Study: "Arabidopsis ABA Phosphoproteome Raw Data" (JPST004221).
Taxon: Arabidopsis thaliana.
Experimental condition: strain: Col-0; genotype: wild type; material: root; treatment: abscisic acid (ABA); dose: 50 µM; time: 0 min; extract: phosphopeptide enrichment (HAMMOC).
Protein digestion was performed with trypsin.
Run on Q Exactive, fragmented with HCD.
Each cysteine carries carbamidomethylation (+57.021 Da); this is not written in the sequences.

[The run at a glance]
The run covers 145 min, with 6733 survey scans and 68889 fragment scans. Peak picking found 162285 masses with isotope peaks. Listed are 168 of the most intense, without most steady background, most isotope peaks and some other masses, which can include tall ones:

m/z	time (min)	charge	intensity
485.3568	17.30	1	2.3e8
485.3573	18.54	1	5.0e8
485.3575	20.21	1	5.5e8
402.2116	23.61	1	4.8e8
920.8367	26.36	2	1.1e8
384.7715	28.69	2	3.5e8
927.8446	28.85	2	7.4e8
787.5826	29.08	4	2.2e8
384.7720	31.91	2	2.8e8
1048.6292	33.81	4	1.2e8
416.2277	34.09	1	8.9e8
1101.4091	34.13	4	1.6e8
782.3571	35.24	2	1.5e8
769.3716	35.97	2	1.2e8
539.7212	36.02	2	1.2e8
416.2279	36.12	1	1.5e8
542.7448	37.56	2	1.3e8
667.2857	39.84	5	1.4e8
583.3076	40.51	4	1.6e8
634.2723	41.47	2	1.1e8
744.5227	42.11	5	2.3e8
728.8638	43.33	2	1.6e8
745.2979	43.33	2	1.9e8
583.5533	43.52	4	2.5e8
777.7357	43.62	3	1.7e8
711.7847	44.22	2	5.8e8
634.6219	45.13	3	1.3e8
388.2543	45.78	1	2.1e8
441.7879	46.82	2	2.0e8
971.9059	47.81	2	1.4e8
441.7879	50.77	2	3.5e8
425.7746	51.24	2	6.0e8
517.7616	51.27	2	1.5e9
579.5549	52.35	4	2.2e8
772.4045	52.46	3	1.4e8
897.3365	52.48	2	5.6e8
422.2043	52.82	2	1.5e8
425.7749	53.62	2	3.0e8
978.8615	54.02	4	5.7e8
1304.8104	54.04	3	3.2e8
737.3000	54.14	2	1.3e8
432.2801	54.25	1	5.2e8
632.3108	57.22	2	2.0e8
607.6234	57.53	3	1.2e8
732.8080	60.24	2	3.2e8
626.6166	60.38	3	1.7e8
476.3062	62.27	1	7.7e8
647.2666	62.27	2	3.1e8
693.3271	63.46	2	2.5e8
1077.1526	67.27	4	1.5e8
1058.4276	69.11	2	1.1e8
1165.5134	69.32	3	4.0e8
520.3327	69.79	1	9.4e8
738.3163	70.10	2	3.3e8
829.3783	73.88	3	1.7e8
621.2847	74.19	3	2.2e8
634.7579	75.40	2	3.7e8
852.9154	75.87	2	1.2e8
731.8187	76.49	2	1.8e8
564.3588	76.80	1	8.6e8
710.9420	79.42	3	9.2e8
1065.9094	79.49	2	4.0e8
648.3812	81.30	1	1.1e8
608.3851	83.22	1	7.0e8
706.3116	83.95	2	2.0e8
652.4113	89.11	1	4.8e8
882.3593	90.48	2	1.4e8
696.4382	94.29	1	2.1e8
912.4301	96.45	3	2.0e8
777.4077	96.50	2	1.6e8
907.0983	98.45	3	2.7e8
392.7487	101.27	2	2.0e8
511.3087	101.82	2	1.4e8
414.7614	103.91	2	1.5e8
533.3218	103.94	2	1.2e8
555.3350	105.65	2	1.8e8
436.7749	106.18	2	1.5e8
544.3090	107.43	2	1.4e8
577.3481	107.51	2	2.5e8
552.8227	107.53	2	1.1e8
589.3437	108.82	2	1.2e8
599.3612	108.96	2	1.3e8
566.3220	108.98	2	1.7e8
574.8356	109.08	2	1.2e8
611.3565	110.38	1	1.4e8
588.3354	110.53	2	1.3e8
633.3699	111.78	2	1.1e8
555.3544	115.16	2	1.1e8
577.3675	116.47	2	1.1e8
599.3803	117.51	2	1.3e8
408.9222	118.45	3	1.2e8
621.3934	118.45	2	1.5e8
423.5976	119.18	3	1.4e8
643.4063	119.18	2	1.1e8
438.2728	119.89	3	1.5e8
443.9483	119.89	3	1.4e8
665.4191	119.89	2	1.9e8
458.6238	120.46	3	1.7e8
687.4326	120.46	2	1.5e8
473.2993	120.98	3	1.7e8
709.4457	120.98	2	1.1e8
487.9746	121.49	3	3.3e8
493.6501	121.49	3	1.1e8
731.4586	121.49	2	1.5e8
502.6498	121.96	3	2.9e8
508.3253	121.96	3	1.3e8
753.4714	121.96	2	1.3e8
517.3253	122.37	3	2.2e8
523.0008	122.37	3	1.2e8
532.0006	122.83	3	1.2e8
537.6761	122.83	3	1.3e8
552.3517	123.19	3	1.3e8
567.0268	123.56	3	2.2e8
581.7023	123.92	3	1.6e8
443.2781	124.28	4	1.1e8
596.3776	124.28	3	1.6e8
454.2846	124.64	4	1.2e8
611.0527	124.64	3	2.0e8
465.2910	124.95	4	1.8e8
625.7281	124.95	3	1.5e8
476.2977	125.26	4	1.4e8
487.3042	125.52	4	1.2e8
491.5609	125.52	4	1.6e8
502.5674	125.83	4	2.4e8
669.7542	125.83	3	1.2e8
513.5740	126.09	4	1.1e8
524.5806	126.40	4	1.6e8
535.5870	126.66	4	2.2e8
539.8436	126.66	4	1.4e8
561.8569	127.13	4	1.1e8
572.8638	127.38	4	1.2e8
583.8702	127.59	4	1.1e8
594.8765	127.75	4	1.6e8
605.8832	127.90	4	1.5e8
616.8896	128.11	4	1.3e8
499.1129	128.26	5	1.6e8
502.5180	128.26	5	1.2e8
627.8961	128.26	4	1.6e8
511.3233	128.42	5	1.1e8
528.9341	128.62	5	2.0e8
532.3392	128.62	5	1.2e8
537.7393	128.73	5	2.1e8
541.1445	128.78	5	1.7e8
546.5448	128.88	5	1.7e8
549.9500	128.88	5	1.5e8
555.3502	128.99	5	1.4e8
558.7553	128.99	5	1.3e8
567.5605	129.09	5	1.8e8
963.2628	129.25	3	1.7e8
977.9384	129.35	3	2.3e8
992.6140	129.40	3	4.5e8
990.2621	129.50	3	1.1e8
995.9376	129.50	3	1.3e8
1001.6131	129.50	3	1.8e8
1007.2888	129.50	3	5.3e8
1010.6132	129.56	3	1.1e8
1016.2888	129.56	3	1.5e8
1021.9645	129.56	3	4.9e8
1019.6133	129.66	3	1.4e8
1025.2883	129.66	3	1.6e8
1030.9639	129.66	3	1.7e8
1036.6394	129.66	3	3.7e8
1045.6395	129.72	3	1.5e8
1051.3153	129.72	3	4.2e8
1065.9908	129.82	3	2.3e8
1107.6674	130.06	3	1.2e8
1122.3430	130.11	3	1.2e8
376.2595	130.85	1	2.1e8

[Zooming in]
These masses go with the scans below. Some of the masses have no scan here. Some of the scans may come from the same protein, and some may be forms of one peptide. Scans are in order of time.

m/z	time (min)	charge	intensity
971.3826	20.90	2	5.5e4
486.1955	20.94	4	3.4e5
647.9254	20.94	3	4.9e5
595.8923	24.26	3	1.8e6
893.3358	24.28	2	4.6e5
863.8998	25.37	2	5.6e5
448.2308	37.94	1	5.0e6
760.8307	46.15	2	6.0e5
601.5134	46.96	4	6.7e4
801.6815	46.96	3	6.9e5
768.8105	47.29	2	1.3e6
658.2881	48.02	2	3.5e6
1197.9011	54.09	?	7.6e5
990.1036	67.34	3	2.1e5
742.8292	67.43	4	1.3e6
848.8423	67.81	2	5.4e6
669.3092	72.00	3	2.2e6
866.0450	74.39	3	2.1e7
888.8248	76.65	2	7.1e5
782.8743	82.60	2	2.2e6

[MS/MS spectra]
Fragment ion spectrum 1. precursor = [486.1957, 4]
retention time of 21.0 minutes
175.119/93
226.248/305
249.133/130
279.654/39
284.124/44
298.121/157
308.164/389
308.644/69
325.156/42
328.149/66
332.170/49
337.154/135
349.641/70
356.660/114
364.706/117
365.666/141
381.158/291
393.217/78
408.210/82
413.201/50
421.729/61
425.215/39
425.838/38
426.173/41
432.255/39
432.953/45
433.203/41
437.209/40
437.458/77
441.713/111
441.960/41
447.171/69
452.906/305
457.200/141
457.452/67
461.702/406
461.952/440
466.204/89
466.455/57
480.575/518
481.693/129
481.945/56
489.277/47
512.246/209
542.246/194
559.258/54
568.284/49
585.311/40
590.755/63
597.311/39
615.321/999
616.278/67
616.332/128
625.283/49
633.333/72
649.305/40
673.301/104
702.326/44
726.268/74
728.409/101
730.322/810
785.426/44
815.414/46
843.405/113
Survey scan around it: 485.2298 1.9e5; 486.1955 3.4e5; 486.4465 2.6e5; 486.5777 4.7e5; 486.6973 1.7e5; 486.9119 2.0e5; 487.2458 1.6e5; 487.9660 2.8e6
Assignments:
175.119  y1 +R
425.215  y3 +YS
512.246  y4 +S
649.305  y5 +H
325.156  y5 2+
542.246  y9 2+
447.171  y14 4+
298.121  b4 2+
625.283  y11-H3PO4 2+
249.133  b4-H3PO4 2+
381.158  b6-H3PO4 2+
461.702  prec-H3PO4 4+
481.693  prec-H2O 4+
461.952  prec-H3PO4 4+ isotope
481.945  prec-H2O 4+ isotope
Assignment: RDRS(+79.97)PS(+79.97)PYSSHSYSR (0.90)
Protein: Uncharacterized protein At1g10890 (At1g10890, P0CB26)

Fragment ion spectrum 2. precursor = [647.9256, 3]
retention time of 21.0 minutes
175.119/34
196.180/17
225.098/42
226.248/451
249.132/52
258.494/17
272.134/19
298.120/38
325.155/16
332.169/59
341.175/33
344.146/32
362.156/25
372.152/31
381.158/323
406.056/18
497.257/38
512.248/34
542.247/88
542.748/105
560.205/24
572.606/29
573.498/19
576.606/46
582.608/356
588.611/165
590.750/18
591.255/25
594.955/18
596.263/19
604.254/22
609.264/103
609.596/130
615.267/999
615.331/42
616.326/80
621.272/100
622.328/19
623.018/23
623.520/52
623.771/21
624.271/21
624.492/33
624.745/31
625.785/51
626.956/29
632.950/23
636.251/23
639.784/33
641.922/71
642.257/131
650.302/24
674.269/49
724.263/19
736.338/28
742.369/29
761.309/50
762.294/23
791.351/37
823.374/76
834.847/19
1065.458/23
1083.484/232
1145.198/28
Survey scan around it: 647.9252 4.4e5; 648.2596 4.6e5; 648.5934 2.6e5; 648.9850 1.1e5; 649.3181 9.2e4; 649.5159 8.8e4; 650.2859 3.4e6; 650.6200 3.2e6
The same neutral mass as scan 1, at another charge and at about the same time. The peaks in common include scan 1's b4 2+, y1, y4, y5 2+ and y9 2+.
Assignments:
175.119  y1 +R
512.248  y4 +SYS
325.155  y5 2+ +H
736.338  y6 +S
823.374  y7 +S
1083.484  y9 +PY
542.247  y9 2+
674.269  y11 2+ +PS(+79.97)
272.134  b2 +RD
298.120  b4 2+ +RS(+79.97)
560.205  b8 2+
497.257  b4-H3PO4
249.132  b4-H3PO4 2+
761.309  b6-H3PO4
381.158  b6-H3PO4 2+
615.267  prec-H3PO4 3+
641.922  prec-H2O 3+
642.257  prec-NH3 3+
225.098  internal SH
542.748  y9 2+ isotope
Assignment: RDRS(+79.97)PS(+79.97)PYSSHSYSR (0.99)
Protein: Uncharacterized protein At1g10890 (At1g10890, P0CB26)

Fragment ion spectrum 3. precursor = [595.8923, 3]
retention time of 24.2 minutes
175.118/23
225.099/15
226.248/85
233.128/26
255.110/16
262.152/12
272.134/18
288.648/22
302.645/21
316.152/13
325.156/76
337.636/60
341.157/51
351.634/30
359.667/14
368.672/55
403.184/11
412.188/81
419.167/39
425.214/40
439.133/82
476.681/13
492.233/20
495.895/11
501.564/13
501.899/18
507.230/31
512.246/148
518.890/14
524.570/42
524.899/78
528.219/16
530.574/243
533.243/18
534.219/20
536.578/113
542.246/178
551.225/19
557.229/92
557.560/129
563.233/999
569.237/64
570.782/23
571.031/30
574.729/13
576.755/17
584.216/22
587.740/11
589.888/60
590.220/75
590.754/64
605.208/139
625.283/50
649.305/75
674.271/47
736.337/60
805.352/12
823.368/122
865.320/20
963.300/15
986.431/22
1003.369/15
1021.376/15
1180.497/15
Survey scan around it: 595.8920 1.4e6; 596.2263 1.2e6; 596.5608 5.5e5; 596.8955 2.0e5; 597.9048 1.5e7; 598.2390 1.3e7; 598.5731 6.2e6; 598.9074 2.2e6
Relative to scan 1, the neutral mass is about 156.10 Da lighter. Recurring here: scan 1's y1, y3, y4, y5, y5 2+ and y9 2+.
Assignments:
175.118  y1 +R
262.152  y2 +S
425.214  y3 +Y
512.246  y4 +S
649.305  y5 +H
325.156  y5 2+
736.337  y6 +S
368.672  y6 2+
823.368  y7 +S
412.188  y7 2+
986.431  y8 +Y
542.246  y9 2+ +P
674.271  y11 2+ +PS(+79.97)
272.134  b2 +DR
439.133  b3 +S(+79.97)
963.300  b7
316.152  y5-H2O 2+
359.667  y6-H2O 2+
805.352  y7-H2O
403.184  y7-H2O 2+
533.243  y9-H2O 2+
576.755  y10-H3PO4 2+
625.283  y11-H3PO4 2+
255.110  b2-NH3
341.157  b3-H3PO4
605.208  b5-H3PO4
351.634  b6-H3PO4 2+
865.320  b7-H3PO4
476.681  b8-H3PO4 2+
563.233  prec-H3PO4 3+
589.888  prec-H2O 3+
590.220  prec-NH3 3+
225.099  internal SH
Assignment: DRS(+79.97)PS(+79.97)PYSSHSYSR (0.99)
Protein: Uncharacterized protein At1g10890 (At1g10890, P0CB26)

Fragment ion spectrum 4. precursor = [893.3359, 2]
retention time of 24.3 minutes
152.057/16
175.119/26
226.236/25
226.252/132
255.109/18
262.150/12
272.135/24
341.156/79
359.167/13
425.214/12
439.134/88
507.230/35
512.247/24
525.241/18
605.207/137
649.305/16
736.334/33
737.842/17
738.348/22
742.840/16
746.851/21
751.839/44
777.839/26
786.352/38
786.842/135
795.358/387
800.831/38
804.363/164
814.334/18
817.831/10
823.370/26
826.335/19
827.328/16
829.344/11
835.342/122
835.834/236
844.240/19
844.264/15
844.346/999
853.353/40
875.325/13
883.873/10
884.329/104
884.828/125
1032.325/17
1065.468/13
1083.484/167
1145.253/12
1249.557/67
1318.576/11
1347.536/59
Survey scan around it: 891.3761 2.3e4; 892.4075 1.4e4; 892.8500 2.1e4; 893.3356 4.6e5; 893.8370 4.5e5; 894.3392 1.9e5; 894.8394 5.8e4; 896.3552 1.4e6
Same neutral mass as scan 3, at another charge and at about the same time. Shared peaks include scan 3's b3, y1, y2, y3, y4, y5, y6 and y7.
Assignments:
175.119  y1 +R
262.150  y2 +S
425.214  y3 +Y
512.247  y4 +S
649.305  y5 +H
736.334  y6 +S
823.370  y7 +S
1083.484  y9 +PY
1347.536  y11 +PS(+79.97)
272.135  b2 +DR
439.134  b3 +S(+79.97)
1065.468  y9-H2O
1249.557  y11-H3PO4
255.109  b2-NH3
341.156  b3-H3PO4
605.207  b5-H3PO4
1032.325  b8-H2O
844.346  prec-H3PO4 2+
884.329  prec-H2O 2+
884.828  prec-NH3 2+
Assignment: DRS(+79.97)PS(+79.97)PYSSHSYSR (0.99)
Protein: Uncharacterized protein At1g10890 (At1g10890, P0CB26)

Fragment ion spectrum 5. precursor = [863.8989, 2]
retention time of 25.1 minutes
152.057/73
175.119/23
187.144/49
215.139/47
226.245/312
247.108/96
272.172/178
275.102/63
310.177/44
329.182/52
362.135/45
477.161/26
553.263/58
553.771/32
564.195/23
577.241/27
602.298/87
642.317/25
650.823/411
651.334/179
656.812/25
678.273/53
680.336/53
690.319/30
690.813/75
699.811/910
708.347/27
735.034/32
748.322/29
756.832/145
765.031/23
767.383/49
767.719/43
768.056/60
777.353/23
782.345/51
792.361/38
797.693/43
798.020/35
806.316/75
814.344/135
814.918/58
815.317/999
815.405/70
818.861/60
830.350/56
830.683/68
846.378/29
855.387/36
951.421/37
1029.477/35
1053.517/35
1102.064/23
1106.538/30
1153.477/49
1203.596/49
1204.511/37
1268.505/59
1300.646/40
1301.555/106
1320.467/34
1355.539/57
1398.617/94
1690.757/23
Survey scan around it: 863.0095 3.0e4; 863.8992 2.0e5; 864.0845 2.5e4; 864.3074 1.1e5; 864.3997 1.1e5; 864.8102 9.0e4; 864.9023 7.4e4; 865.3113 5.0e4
Assignments:
175.119  y1 +R
272.172  y2 +P
1204.511  y10
1301.555  y11 +P
1398.617  y12 +P
699.811  y12 2+
756.832  y13 2+ +N
215.139  b2 +TL
329.182  b3 +N
1106.538  y10-H3PO4
553.771  y10-H3PO4 2+
1203.596  y11-H3PO4
602.298  y11-H3PO4 2+
1300.646  y12-H3PO4
650.823  y12-H3PO4 2+
690.813  y12-H2O 2+
748.322  y13-NH3 2+
187.144  a2
814.918  prec-H3PO4 2+
855.387  prec-NH3 2+
Assignment: TLNPPPSQQTSHS(+79.97)PR (0.65); alternatively TLNPPPSQQTS(+79.97)HSPR (0.15); alternatively TLNPPPSQQT(+79.97)SHSPR (0.05); alternatively other (0.15)
The doubt is over which residue is modified.
Protein: Inositol 3-kinase (At5g58730, Q93Z01)

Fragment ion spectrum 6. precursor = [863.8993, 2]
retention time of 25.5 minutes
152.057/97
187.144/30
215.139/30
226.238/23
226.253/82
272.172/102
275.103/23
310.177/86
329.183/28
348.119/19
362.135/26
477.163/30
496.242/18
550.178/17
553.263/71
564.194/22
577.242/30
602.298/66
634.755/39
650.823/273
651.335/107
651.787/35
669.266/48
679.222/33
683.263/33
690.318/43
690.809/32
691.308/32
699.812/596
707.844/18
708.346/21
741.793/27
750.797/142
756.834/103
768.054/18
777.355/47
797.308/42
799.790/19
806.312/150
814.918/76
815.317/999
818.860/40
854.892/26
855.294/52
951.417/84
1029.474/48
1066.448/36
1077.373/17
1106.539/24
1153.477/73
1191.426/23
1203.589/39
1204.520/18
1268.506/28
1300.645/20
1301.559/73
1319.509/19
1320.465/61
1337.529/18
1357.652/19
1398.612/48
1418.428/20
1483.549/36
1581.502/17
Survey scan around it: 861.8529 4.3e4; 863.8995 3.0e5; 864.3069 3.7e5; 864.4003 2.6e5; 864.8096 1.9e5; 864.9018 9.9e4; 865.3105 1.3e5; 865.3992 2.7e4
Assignments:
272.172  y2 +PR
1204.520  y10
1301.559  y11 +P
1398.612  y12 +P
699.812  y12 2+
756.834  y13 2+ +N
215.139  b2 +TL
329.183  b3 +N
1106.539  y10-H3PO4
1203.589  y11-H3PO4
602.298  y11-H3PO4 2+
1300.645  y12-H3PO4
650.823  y12-H3PO4 2+
690.809  y12-H2O 2+
691.308  y12-NH3 2+
707.844  y13-H3PO4 2+
1357.652  b13-H3PO4
187.144  a2
814.918  prec-H3PO4 2+
854.892  prec-H2O 2+
708.346  y13-H3PO4 2+ isotope
Assignment: TLNPPPSQQTSHS(+79.97)PR (0.65); alternatively TLNPPPSQQTS(+79.97)HSPR (0.15); alternatively TLNPPPSQQT(+79.97)SHSPR (0.05); alternatively other (0.15)
The doubt is over which residue is modified.
Protein: Inositol 3-kinase (At5g58730, Q93Z01)

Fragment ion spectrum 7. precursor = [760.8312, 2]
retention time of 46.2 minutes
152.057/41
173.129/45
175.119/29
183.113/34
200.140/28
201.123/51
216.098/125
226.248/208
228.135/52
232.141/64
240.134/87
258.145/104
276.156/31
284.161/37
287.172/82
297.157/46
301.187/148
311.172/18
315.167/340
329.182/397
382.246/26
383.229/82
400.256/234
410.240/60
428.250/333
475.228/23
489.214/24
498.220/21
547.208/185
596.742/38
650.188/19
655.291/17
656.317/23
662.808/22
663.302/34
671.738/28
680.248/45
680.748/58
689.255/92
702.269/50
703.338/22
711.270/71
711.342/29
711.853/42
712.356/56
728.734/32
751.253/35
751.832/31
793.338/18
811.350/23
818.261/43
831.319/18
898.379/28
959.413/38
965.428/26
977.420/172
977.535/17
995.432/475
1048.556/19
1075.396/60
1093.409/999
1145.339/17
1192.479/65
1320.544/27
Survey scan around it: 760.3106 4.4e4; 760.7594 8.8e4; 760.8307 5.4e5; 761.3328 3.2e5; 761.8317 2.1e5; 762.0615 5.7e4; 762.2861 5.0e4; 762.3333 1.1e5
Assignments:
276.156  y2 +EK
655.291  y5 +TYD
1093.409  y9
547.208  y9 2+
1192.479  y10 +V
596.742  y10 2+
1320.544  y12 +GA
201.123  b2 +LS
258.145  b3 +G
329.182  b4 +A
428.250  b5 +V
811.350  y7-H3PO4
898.379  y8-H3PO4
995.432  y9-H3PO4
1075.396  y9-H2O
498.220  y9-H3PO4 2+
183.113  b2-H2O
240.134  b3-H2O
311.172  b4-H2O
410.240  b5-H2O
173.129  a2
301.187  a4
400.256  a5
751.832  prec-H2O 2+
216.098  internal SGA
228.135  internal GAV
284.161  internal VPS
315.167  internal SGAV
Assignment: LSGAVPSS(+79.97)STYDEK (0.40); alternatively LSGAVPSSS(+79.97)TYDEK (0.40); alternatively LSGAVPS(+79.97)SSTYDEK (0.10); alternatively LSGAVPSSST(+79.97)YDEK (0.05)
The doubt is over which residue is modified.
Protein: Paired amphipathic helix protein Sin3-like 3 (SNL3, O48686)

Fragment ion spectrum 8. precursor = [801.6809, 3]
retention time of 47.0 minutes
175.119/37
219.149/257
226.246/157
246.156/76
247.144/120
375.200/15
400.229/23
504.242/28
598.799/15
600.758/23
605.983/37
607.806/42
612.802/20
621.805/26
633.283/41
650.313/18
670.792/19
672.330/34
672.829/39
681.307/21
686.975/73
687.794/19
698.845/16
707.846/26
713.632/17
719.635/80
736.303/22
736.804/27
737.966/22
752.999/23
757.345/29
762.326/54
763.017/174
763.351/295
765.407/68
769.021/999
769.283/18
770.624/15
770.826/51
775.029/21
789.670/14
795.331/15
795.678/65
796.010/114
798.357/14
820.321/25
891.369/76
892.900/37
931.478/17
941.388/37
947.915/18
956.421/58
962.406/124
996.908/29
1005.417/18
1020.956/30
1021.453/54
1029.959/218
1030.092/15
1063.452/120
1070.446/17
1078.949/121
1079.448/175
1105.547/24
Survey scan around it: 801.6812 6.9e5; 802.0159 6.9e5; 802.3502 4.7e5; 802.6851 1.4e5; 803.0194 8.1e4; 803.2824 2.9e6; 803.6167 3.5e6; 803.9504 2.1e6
Assignments:
175.119  y1 +R
246.156  y2 +A
375.200  y3 +E
504.242  y4 +E
633.283  y5 +E
762.326  y6 +E
891.369  y7 +E
962.406  y8 +A
1063.452  y9 +T
600.758  y10 2+ +H
687.794  y12 2+ +SS
941.388  y16 2+
1005.417  y17 2+ +Q
1078.949  y18 2+ +F
719.635  y18 3+
247.144  b2 +FV
765.407  b6
670.792  b11 2+
1079.448  b18 2+
770.826  y14-H3PO4 2+
956.421  y17-H3PO4 2+
996.908  y17-NH3 2+
1029.959  y18-H3PO4 2+
931.478  b8-H3PO4
1105.547  b10-H3PO4
621.805  b11-H3PO4 2+
672.330  b12-H3PO4 2+
707.846  b13-H3PO4 2+
1070.446  b18-H2O 2+
219.149  a2
769.021  prec-H3PO4 3+
795.678  prec-H2O 3+
796.010  prec-NH3 3+
672.829  b12-H3PO4 2+ isotope
Assignment: FVFQSRPS(+79.97)SSHTAEEEEEAR (0.90); alternatively FVFQSRPSS(+79.97)SHTAEEEEEAR (0.05)
The doubt is over which residue is modified.
Protein: Transcription factor MAMYB (MAMYB, Q9ASQ2)

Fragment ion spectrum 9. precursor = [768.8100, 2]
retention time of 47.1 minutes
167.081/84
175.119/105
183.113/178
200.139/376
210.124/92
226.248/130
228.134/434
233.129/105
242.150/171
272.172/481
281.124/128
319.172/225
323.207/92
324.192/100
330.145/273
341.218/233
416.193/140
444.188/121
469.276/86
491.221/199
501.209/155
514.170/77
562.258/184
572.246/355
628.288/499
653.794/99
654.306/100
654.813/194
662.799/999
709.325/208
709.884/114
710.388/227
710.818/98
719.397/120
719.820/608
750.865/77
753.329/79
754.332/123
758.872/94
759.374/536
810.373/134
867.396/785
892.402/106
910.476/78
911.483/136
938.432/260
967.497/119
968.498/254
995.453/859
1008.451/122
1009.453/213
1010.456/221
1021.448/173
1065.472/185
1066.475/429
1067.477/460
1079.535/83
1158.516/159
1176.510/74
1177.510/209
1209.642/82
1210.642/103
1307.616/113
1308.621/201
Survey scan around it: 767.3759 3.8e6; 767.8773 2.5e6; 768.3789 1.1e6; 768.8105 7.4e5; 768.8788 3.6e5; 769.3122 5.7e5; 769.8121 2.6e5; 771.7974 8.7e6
Assignments:
175.119  y1 +R
319.172  y3 +GS
491.221  y5 +GD
562.258  y6 +A
709.325  y7 +F
810.373  y8 +T
867.396  y9 +G
938.432  y10 +A
995.453  y11 +G
1158.516  y12 +Y
628.288  y13 2+ +P
416.193  y4-H2O
662.799  y14-H3PO4 2+
281.124  b4-H3PO4
444.188  b5-H3PO4
501.209  b6-H3PO4
572.246  b7-H3PO4
719.820  prec-H3PO4 2+
Assignment: GGS(+79.97)PYGAGTFAGDGSR (0.99)
Protein: NAD(P)H dehydrogenase (quinone) FQR1 (FQR1, Q9LSQ5) (or a close relative)

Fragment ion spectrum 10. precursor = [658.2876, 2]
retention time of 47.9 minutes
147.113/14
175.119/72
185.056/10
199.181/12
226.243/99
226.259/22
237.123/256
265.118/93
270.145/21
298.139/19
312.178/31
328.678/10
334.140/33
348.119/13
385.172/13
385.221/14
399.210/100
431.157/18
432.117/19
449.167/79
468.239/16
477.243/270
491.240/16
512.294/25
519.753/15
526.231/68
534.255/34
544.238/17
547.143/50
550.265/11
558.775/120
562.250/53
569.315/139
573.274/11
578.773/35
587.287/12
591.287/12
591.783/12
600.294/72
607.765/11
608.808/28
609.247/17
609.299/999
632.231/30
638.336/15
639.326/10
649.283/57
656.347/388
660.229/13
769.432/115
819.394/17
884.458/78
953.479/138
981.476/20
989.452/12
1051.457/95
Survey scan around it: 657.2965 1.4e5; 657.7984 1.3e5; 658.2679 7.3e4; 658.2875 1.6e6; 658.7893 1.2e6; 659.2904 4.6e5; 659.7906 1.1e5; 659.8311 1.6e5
Assignments:
175.119  y1 +R
312.178  y2 +H
399.210  y3 +S
512.294  y4 +L
569.315  y5 +G
656.347  y6 +S
328.678  y6 2+
769.432  y7 +I
385.221  y7 2+
884.458  y8 +D
1051.457  y9 +S(+79.97)
526.231  y9 2+
607.765  y10 2+ +Y
265.118  b2 +TY
432.117  b3 +S(+79.97)
547.143  b4 +D
660.229  b5 +I
638.336  y6-H2O
639.326  y6-NH3
953.479  y9-H3PO4
477.243  y9-H3PO4 2+
558.775  y10-H3PO4 2+
334.140  b3-H3PO4
449.167  b4-H3PO4
562.250  b5-H3PO4
819.394  b8-H3PO4
237.123  a2
632.231  a5
609.299  prec-H3PO4 2+
649.283  prec-H2O 2+
Assignment: TYS(+79.97)DISGLSHR (0.99)
Protein: Rop guanine nucleotide exchange factor 4 (ROPGEF4, Q0WNP7)

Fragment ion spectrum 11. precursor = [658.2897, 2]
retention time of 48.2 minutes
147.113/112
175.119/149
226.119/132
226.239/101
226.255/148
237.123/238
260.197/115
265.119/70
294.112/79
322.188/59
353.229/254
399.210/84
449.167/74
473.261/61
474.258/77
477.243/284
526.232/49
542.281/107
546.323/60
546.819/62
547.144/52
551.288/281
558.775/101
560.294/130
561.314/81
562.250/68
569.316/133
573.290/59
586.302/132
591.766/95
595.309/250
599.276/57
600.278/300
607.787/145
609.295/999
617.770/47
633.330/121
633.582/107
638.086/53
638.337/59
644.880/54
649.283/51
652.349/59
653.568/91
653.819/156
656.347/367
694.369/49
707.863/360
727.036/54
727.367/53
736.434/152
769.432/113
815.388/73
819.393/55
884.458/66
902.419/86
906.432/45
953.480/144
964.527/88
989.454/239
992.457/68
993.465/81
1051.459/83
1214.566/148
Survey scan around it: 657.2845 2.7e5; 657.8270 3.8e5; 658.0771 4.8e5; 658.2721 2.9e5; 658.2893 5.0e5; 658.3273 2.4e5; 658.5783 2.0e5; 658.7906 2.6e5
Same precursor as scan 10 and at about the same time. Shared peaks include scan 10's y1, y3, y5, y6, y7, y8, y9 and y9 2+.
Assignments:
175.119  y1 +R
399.210  y3 +SH
569.316  y5 +GL
656.347  y6 +S
769.432  y7 +I
884.458  y8 +D
1051.459  y9 +S(+79.97)
526.232  y9 2+
265.119  b2 +TY
547.144  b4 +S(+79.97)D
638.337  y6-H2O
953.480  y9-H3PO4
477.243  y9-H3PO4 2+
558.775  y10-H3PO4 2+
449.167  b4-H3PO4
562.250  b5-H3PO4
819.393  b8-H3PO4
237.123  a2
609.295  prec-H3PO4 2+
649.283  prec-H2O 2+
Assignment: TYS(+79.97)DISGLSHR (0.99)
Protein: Rop guanine nucleotide exchange factor 4 (ROPGEF4, Q0WNP7)

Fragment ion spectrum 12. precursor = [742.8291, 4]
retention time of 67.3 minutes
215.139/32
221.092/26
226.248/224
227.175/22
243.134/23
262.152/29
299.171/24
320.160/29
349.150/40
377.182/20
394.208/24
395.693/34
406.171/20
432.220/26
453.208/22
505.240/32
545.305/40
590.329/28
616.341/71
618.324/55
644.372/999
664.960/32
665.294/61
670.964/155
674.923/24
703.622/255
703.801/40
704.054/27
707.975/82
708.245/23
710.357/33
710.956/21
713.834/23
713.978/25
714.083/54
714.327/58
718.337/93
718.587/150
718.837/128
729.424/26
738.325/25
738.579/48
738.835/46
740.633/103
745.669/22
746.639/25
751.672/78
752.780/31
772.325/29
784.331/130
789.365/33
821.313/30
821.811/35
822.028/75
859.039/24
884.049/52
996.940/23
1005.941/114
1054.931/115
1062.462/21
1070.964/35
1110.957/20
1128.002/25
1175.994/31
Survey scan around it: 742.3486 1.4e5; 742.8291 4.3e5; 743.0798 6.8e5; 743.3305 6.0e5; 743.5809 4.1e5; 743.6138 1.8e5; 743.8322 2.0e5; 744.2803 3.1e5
Assignments:
262.152  y2 +SR
395.693  y6 2+
453.208  y7 2+ +D
752.780  y12 2+
821.313  y13 2+ +H
1054.931  y17 2+
703.622  y17 3+
746.639  y18 3+ +E
1175.994  y19 2+ +L
784.331  y19 3+
822.028  y20 3+ +I
320.160  b3 +VGY
377.182  b4 +G
505.240  b5 +Q
618.324  b6 +I
772.325  y13-H3PO4 2+
1005.941  y17-H3PO4 2+
590.329  a6
718.337  prec-H3PO4 4+
738.325  prec-H2O 4+
738.579  prec-NH3 4+
299.171  internal GQI
349.150  internal YGQ
406.171  internal GYGQ
718.587  prec-H3PO4 4+ isotope
718.837  prec-H3PO4 4+ 2nd isotope
738.835  prec-NH3 4+ isotope
821.811  y13 2+ isotope
Assignment: VGYGQILEPEQIHDES(+79.97)STDNERESR (0.40); alternatively VGYGQILEPEQIHDESS(+79.97)TDNERESR (0.35); alternatively VGYGQILEPEQIHDESST(+79.97)DNERESR (0.15)
The doubt is over which residue is modified.
Protein: Transcription factor MAMYB (MAMYB, Q9ASQ2)

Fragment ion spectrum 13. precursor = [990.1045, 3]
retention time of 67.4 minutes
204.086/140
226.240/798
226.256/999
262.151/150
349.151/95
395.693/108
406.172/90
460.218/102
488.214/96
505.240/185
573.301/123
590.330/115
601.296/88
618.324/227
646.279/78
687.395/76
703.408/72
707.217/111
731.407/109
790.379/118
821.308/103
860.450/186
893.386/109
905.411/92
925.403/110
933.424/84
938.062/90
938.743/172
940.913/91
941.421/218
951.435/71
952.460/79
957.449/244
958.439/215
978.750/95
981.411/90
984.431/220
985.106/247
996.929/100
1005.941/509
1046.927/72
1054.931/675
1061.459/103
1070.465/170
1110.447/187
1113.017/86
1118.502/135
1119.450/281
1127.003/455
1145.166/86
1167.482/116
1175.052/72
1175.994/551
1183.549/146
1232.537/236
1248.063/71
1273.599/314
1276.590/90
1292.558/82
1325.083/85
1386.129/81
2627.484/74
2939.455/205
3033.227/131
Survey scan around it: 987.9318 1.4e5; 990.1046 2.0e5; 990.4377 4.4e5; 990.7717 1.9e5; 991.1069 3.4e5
Assignments:
262.151  y2 +SR
790.379  y6
395.693  y6 2+
905.411  y7 +D
821.308  y13 2+
1054.931  y17 2+
1119.450  y18 2+ +E
1175.994  y19 2+ +L
1232.537  y20 2+ +I
1325.083  y22 2+ +GQ
505.240  b5
618.324  b6 +I
731.407  b7 +L
860.450  b8 +E
646.279  y11-H3PO4 2+
1005.941  y17-H3PO4 2+
1070.465  y18-H3PO4 2+
1110.447  y18-H2O 2+
1127.003  y19-H3PO4 2+
1167.482  y19-NH3 2+
1183.549  y20-H3PO4 2+
1386.129  y24-H3PO4 2+
488.214  b5-NH3
601.296  b6-NH3
590.330  a6
957.449  prec-H3PO4 3+
984.431  prec-NH3 3+
349.151  internal YGQ
406.172  internal GYGQ
Assignment: VGYGQILEPEQIHDES(+79.97)STDNERESR (0.40); alternatively VGYGQILEPEQIHDESS(+79.97)TDNERESR (0.35); alternatively VGYGQILEPEQIHDESST(+79.97)DNERESR (0.15)
The doubt is over which residue is modified.
Protein: Transcription factor MAMYB (MAMYB, Q9ASQ2)

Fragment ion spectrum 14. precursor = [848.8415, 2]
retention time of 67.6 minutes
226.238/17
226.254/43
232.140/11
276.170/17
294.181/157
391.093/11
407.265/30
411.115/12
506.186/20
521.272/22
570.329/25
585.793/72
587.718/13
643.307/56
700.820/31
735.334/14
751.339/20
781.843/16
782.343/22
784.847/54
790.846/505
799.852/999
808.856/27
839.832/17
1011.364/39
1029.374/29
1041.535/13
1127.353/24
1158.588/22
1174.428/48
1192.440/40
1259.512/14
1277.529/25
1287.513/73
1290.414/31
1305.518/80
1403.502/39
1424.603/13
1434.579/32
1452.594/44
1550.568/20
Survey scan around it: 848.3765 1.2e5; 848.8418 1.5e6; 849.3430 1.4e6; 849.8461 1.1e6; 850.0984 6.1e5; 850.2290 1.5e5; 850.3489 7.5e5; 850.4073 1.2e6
Assignments:
294.181  y2 +FK
407.265  y3 +L
570.329  y4 +Y
1041.535  y8
521.272  y8 2+
585.793  y9 2+ +E
643.307  y10 2+ +D
700.820  y11 2+ +D
1127.353  b9
1290.414  b10 +Y
1403.502  b11 +L
1550.568  b12 +F
276.170  y2-H2O
735.334  y12-H3PO4 2+
1029.374  b9-H3PO4
1192.440  b10-H3PO4
1305.518  b11-H3PO4
1452.594  b12-H3PO4
799.852  prec-H3PO4 2+
839.832  prec-H2O 2+
Assignment: (+42.01)-SS(+79.97)DDEGREEYLFK (0.80); alternatively (+42.01)-S(+79.97)SDDEGREEYLFK (0.15)
The doubt is over which residue is modified.
Protein: Ras-related protein RABA5e (RABA5E, P19892)

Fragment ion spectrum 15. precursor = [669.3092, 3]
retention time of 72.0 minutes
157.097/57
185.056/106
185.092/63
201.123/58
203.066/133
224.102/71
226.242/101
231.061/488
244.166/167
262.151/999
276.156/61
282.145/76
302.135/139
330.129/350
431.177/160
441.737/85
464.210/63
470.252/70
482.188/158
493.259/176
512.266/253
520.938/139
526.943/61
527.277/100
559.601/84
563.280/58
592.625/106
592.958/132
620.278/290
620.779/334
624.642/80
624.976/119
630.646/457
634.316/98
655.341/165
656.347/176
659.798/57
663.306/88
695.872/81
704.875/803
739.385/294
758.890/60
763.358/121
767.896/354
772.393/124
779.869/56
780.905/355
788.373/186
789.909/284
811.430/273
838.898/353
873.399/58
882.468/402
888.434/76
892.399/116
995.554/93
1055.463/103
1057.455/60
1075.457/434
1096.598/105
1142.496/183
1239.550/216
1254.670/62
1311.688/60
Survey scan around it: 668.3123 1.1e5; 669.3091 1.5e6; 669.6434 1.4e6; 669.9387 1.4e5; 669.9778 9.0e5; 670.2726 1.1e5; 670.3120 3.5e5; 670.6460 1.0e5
Assignments:
276.156  y2 +EK
655.341  y5 +HEL
811.430  y7 +GV
882.468  y8 +A
441.737  y8 2+
995.554  y9 +I
1096.598  y10 +T
1254.670  y12 +GT
1311.688  y13 +G
656.347  y13 2+
704.875  y14 2+ +P
788.373  y15 2+ +S(+79.97)
838.898  y16 2+ +T
559.601  y16 3+
888.434  y17 2+ +V
592.625  y17 3+
231.061  b2 +DD
330.129  b3 +V
431.177  b4 +T
695.872  y14-H2O 2+
739.385  y15-H3PO4 2+
789.909  y16-H3PO4 2+
203.066  a2
302.135  a3
663.306  prec-H2O 3+
157.097  internal GV
201.123  internal VT
592.958  y17 3+ isotope
Assignment: DDVTS(+79.97)PGGTTIAGVHELEK (0.50); alternatively DDVTS(+79.97)PGGTTIAGVHEIEK (0.50)
These differ only by I and L, which have the same mass.
Protein: Pyrroline-5-carboxylate reductase (PROC1, P54904)

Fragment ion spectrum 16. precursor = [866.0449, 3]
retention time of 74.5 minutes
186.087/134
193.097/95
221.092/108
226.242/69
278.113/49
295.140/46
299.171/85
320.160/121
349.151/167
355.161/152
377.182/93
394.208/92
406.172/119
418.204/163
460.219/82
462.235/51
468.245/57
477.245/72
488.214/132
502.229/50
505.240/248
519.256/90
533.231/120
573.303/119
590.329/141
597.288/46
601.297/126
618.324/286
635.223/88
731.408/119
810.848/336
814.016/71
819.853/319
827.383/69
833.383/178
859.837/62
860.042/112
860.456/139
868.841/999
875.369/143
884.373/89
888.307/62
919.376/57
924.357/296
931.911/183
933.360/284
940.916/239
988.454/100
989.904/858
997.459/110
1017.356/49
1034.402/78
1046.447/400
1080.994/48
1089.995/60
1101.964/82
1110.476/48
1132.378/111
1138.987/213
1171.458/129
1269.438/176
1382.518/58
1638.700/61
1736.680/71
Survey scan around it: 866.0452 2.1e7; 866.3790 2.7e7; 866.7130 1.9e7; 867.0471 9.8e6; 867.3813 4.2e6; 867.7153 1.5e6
Assignments:
418.204  y3 +NER
533.231  y4 +D
888.307  y7 +S(+79.97)ST
1017.356  y8 +E
1132.378  y9 +D
1269.438  y10 +H
635.223  y10 2+
1382.518  y11 +I
1736.680  y14 +PEQ
868.841  y14 2+
933.360  y15 2+ +E
989.904  y16 2+ +L
1046.447  y17 2+ +I
1110.476  y18 2+ +Q
1138.987  y19 2+ +G
814.016  y20 3+ +Y
320.160  b3 +VGY
377.182  b4 +G
505.240  b5 +Q
618.324  b6 +I
731.408  b7 +L
860.456  b8 +E
919.376  y8-H3PO4
1034.402  y9-H3PO4
1171.458  y10-H3PO4
1638.700  y14-H3PO4
819.853  y14-H3PO4 2+
859.837  y14-H2O 2+
884.373  y15-H3PO4 2+
924.357  y15-H2O 2+
940.916  y16-H3PO4 2+
997.459  y17-H3PO4 2+
1101.964  y18-NH3 2+
1089.995  y19-H3PO4 2+
488.214  b5-NH3
601.297  b6-NH3
477.245  a5
590.329  a6
833.383  prec-H3PO4 3+
860.042  prec-H2O 3+
186.087  internal GQ
193.097  internal GY-CO
221.092  internal GY
278.113  internal GYG
299.171  internal GQI
349.151  internal YGQ
355.161  internal PEQ
406.172  internal GYGQ
462.235  internal YGQI
468.245  internal PEQI
Assignment: VGYGQILEPEQIHDES(+79.97)STDNER (0.45); alternatively VGYGQILEPEQIHDESS(+79.97)TDNER (0.40); alternatively VGYGQILEPEQIHDESST(+79.97)DNER (0.10)
The doubt is over which residue is modified.
Protein: Transcription factor MAMYB (MAMYB, Q9ASQ2)

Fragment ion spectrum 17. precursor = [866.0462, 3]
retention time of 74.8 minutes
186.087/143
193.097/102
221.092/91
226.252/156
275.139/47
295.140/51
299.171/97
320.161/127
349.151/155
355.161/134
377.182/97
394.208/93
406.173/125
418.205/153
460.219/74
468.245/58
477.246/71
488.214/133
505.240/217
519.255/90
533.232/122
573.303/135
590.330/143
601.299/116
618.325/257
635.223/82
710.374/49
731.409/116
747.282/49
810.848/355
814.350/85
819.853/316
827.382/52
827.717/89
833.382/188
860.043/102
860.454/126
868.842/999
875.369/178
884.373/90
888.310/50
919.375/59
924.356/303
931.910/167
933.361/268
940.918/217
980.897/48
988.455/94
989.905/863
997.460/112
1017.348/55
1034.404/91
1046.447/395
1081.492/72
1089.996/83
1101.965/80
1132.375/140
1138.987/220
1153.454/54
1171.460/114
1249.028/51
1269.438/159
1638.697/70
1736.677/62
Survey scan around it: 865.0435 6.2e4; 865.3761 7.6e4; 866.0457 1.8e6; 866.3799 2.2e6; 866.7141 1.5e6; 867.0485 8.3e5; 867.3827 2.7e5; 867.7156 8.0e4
Assignments:
418.205  y3 +NER
533.232  y4 +D
888.310  y7 +S(+79.97)ST
1017.348  y8 +E
1132.375  y9 +D
1269.438  y10 +H
635.223  y10 2+
1736.677  y14
868.842  y14 2+
933.361  y15 2+ +E
989.905  y16 2+ +L
1046.447  y17 2+ +I
1138.987  y19 2+ +GQ
1249.028  y21 2+ +GY
320.161  b3 +VGY
377.182  b4 +G
505.240  b5 +Q
618.325  b6 +I
731.409  b7 +L
860.454  b8 +E
919.375  y8-H3PO4
1034.404  y9-H3PO4
1171.460  y10-H3PO4
747.282  y12-NH3 2+
1638.697  y14-H3PO4
819.853  y14-H3PO4 2+
884.373  y15-H3PO4 2+
924.356  y15-H2O 2+
940.918  y16-H3PO4 2+
980.897  y16-H2O 2+
997.460  y17-H3PO4 2+
1101.965  y18-NH3 2+
1089.996  y19-H3PO4 2+
488.214  b5-NH3
601.299  b6-NH3
477.246  a5
590.330  a6
833.382  prec-H3PO4 3+
860.043  prec-H2O 3+
186.087  internal GQ
193.097  internal GY-CO
221.092  internal GY
299.171  internal GQI
349.151  internal YGQ
355.161  internal PEQ
406.173  internal GYGQ
468.245  internal PEQI
Assignment: VGYGQILEPEQIHDES(+79.97)STDNER (0.45); alternatively VGYGQILEPEQIHDESS(+79.97)TDNER (0.45); alternatively VGYGQILEPEQIHDESST(+79.97)DNER (0.10)
The doubt is over which residue is modified.
Protein: Transcription factor MAMYB (MAMYB, Q9ASQ2)

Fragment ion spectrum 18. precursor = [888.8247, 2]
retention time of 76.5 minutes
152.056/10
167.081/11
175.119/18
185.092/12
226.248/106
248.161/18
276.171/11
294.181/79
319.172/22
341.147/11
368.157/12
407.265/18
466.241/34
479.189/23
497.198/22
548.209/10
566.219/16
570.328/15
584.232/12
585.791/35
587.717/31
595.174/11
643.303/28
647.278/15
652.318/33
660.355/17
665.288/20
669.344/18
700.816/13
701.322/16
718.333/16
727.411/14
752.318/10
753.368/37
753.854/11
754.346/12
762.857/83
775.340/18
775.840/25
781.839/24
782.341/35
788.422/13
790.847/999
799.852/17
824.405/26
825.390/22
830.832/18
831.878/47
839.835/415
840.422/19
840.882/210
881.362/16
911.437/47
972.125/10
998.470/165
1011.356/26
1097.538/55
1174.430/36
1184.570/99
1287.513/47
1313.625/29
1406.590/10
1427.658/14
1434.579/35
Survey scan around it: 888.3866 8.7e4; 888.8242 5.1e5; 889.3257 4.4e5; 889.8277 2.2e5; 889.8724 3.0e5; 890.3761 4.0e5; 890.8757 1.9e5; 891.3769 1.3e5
Assignments:
294.181  y2 +FK
407.265  y3 +L
570.328  y4 +Y
585.791  y9 2+
643.303  y10 2+ +D
700.816  y11 2+ +D
276.171  y2-H2O
839.835  prec-H3PO4 2+
701.322  y11 2+ isotope
Assignment: (+42.01)-S(+79.97)S(+79.97)DDEGREEYLFK (0.99)
Protein: Ras-related protein RABA5e (RABA5E, P19892)

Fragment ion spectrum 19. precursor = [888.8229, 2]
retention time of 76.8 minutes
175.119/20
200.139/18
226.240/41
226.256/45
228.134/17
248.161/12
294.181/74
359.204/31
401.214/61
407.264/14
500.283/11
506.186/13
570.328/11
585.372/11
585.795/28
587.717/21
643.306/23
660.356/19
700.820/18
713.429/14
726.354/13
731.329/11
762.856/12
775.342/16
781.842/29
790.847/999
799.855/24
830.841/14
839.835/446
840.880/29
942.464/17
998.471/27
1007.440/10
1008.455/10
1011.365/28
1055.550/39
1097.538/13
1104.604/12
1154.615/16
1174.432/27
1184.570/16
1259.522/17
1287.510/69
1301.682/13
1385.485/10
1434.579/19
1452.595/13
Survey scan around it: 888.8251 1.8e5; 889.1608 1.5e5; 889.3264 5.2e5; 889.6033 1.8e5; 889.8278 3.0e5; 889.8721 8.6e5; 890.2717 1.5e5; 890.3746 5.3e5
Same precursor as scan 18 and at about the same time. Recurring here: scan 18's y2, y3, y4, y9 2+, y10 2+ and y11 2+.
Assignments:
294.181  y2 +FK
407.264  y3 +L
570.328  y4 +Y
585.795  y9 2+
643.306  y10 2+ +D
700.820  y11 2+ +D
1385.485  b11-H3PO4
839.835  prec-H3PO4 2+
Assignment: (+42.01)-S(+79.97)S(+79.97)DDEGREEYLFK (0.99)
Protein: Ras-related protein RABA5e (RABA5E, P19892)

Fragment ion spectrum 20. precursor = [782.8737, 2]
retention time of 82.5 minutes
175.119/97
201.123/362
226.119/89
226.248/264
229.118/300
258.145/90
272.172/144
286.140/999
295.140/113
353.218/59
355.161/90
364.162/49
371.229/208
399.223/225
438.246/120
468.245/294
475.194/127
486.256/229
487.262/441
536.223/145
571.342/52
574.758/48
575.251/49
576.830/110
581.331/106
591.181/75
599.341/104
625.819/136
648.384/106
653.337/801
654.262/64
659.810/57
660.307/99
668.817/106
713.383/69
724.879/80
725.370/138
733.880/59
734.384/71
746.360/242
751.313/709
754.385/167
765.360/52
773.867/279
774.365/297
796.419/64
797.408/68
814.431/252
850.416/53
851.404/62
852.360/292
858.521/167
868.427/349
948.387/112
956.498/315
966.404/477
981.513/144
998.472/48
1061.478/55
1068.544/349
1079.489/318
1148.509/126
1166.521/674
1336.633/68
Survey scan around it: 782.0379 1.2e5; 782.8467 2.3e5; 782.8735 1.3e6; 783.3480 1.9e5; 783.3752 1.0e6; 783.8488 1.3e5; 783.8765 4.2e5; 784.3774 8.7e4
Assignments:
175.119  y1 +R
487.262  y4 +PNT
654.262  y5 +S(+79.97)
751.313  y6 +P
852.360  y7 +T
966.404  y8 +N
1079.489  y9 +L
1166.521  y10 +S
1336.633  y12 +GL
668.817  y12 2+
229.118  b2 +DL
286.140  b3 +G
399.223  b4 +L
486.256  b5 +S
599.341  b6 +L
713.383  b7 +N
814.431  b8 +T
653.337  y6-H3PO4
754.385  y7-H3PO4
868.427  y8-H3PO4
948.387  y8-H2O
475.194  y8-NH3 2+
981.513  y9-H3PO4
1061.478  y9-H2O
1068.544  y10-H3PO4
1148.509  y10-H2O
574.758  y10-H2O 2+
575.251  y10-NH3 2+
659.810  y12-H2O 2+
660.307  y12-NH3 2+
468.245  b5-H2O
581.331  b6-H2O
796.419  b8-H2O
797.408  b8-NH3
201.123  a2
258.145  a3
371.229  a4
571.342  a6
733.880  prec-H3PO4 2+
773.867  prec-H2O 2+
774.365  prec-NH3 2+
734.384  prec-H3PO4 2+ isotope
Assignment: DLGLSLNTPS(+79.97)PNTR (0.99)
Protein: Digalactosyldiacylglycerol synthase 2, chloroplastic (DGD2, Q8W1S1)

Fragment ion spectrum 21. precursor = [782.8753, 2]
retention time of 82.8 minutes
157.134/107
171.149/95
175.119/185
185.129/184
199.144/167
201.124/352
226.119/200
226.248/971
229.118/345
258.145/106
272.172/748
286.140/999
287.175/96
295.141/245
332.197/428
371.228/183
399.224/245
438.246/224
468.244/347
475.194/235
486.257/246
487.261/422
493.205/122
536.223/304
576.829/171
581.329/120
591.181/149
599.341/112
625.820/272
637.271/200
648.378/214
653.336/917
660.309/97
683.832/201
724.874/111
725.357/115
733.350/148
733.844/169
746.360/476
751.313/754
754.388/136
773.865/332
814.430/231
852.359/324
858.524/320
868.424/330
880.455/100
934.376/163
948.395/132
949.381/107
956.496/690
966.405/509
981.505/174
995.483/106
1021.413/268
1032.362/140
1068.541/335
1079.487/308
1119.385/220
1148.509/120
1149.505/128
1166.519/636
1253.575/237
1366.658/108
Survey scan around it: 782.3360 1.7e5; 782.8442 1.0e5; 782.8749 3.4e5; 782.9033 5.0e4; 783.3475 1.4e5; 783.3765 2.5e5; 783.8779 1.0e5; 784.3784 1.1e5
The same precursor as scan 20 and at about the same time. Recurring here: that scan's b8, y1, y4, y6, y7, y8, y9 and y10.
Assignments:
175.119  y1 +R
487.261  y4 +PNT
751.313  y6 +PS(+79.97)
852.359  y7 +T
966.405  y8 +N
1079.487  y9 +L
1166.519  y10 +S
725.357  y13 2+ +LGL
229.118  b2 +DL
286.140  b3 +G
399.224  b4 +L
486.257  b5 +S
599.341  b6 +L
814.430  b8 +NT
653.336  y6-H3PO4
754.388  y7-H3PO4
868.424  y8-H3PO4
948.395  y8-H2O
949.381  y8-NH3
475.194  y8-NH3 2+
981.505  y9-H3PO4
1068.541  y10-H3PO4
1148.509  y10-H2O
660.309  y12-NH3 2+
468.244  b5-H2O
581.329  b6-H2O
201.124  a2
258.145  a3
371.228  a4
773.865  prec-H2O 2+
1149.505  y10-H2O isotope
Assignment: DLGLSLNTPS(+79.97)PNTR (0.99)
Protein: Digalactosyldiacylglycerol synthase 2, chloroplastic (DGD2, Q8W1S1)

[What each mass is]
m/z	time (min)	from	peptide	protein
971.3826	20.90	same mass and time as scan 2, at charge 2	RDRS(+79.97)PS(+79.97)PYSSHSYSR	At1g10890
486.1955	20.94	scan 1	RDRS(+79.97)PS(+79.97)PYSSHSYSR	At1g10890
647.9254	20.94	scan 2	RDRS(+79.97)PS(+79.97)PYSSHSYSR	At1g10890
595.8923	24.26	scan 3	DRS(+79.97)PS(+79.97)PYSSHSYSR	At1g10890
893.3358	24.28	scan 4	DRS(+79.97)PS(+79.97)PYSSHSYSR	At1g10890
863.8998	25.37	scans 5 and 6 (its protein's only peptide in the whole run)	TLNPPPSQQTSHS(+79.97)PR (site uncertain)	At5g58730 (rests on one peptide)
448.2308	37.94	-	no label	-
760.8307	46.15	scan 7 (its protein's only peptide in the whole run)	LSGAVPSS(+79.97)STYDEK (site uncertain)	SNL3 (rests on one peptide)
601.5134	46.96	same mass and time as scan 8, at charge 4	FVFQSRPS(+79.97)SSHTAEEEEEAR (site uncertain)	MAMYB
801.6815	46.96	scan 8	FVFQSRPS(+79.97)SSHTAEEEEEAR (site uncertain)	MAMYB
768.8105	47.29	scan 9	GGS(+79.97)PYGAGTFAGDGSR	FQR1 (or a close relative)
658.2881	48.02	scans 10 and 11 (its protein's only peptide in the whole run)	TYS(+79.97)DISGLSHR	ROPGEF4 (rests on one peptide)
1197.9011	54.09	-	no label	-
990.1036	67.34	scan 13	VGYGQILEPEQIHDES(+79.97)STDNERESR (site uncertain)	MAMYB
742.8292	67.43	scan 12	VGYGQILEPEQIHDES(+79.97)STDNERESR (site uncertain)	MAMYB
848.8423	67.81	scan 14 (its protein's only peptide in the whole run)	(+42.01)-SS(+79.97)DDEGREEYLFK (site uncertain)	RABA5E (rests on one peptide)
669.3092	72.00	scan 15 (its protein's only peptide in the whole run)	DDVTS(+79.97)PGGTTIAGVHELEK (I or L uncertain)	PROC1 (rests on one peptide)
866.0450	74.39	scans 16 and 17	VGYGQILEPEQIHDES(+79.97)STDNER (site uncertain)	MAMYB
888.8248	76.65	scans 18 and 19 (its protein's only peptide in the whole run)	(+42.01)-S(+79.97)S(+79.97)DDEGREEYLFK	RABA5E (rests on one peptide)
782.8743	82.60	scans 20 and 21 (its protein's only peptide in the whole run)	DLGLSLNTPS(+79.97)PNTR	DGD2 (rests on one peptide)

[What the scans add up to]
- Scans 1, 2, 3 and 4: 2 peptides of Uncharacterized protein At1g10890 (At1g10890, P0CB26). These scans cover residues 36-50 of its 280 residues.
- Scans 8, 12, 13, 16 and 17: 3 peptides of Transcription factor MAMYB (MAMYB, Q9ASQ2). These scans cover residues 11-30 and 88-112 of its 309 residues.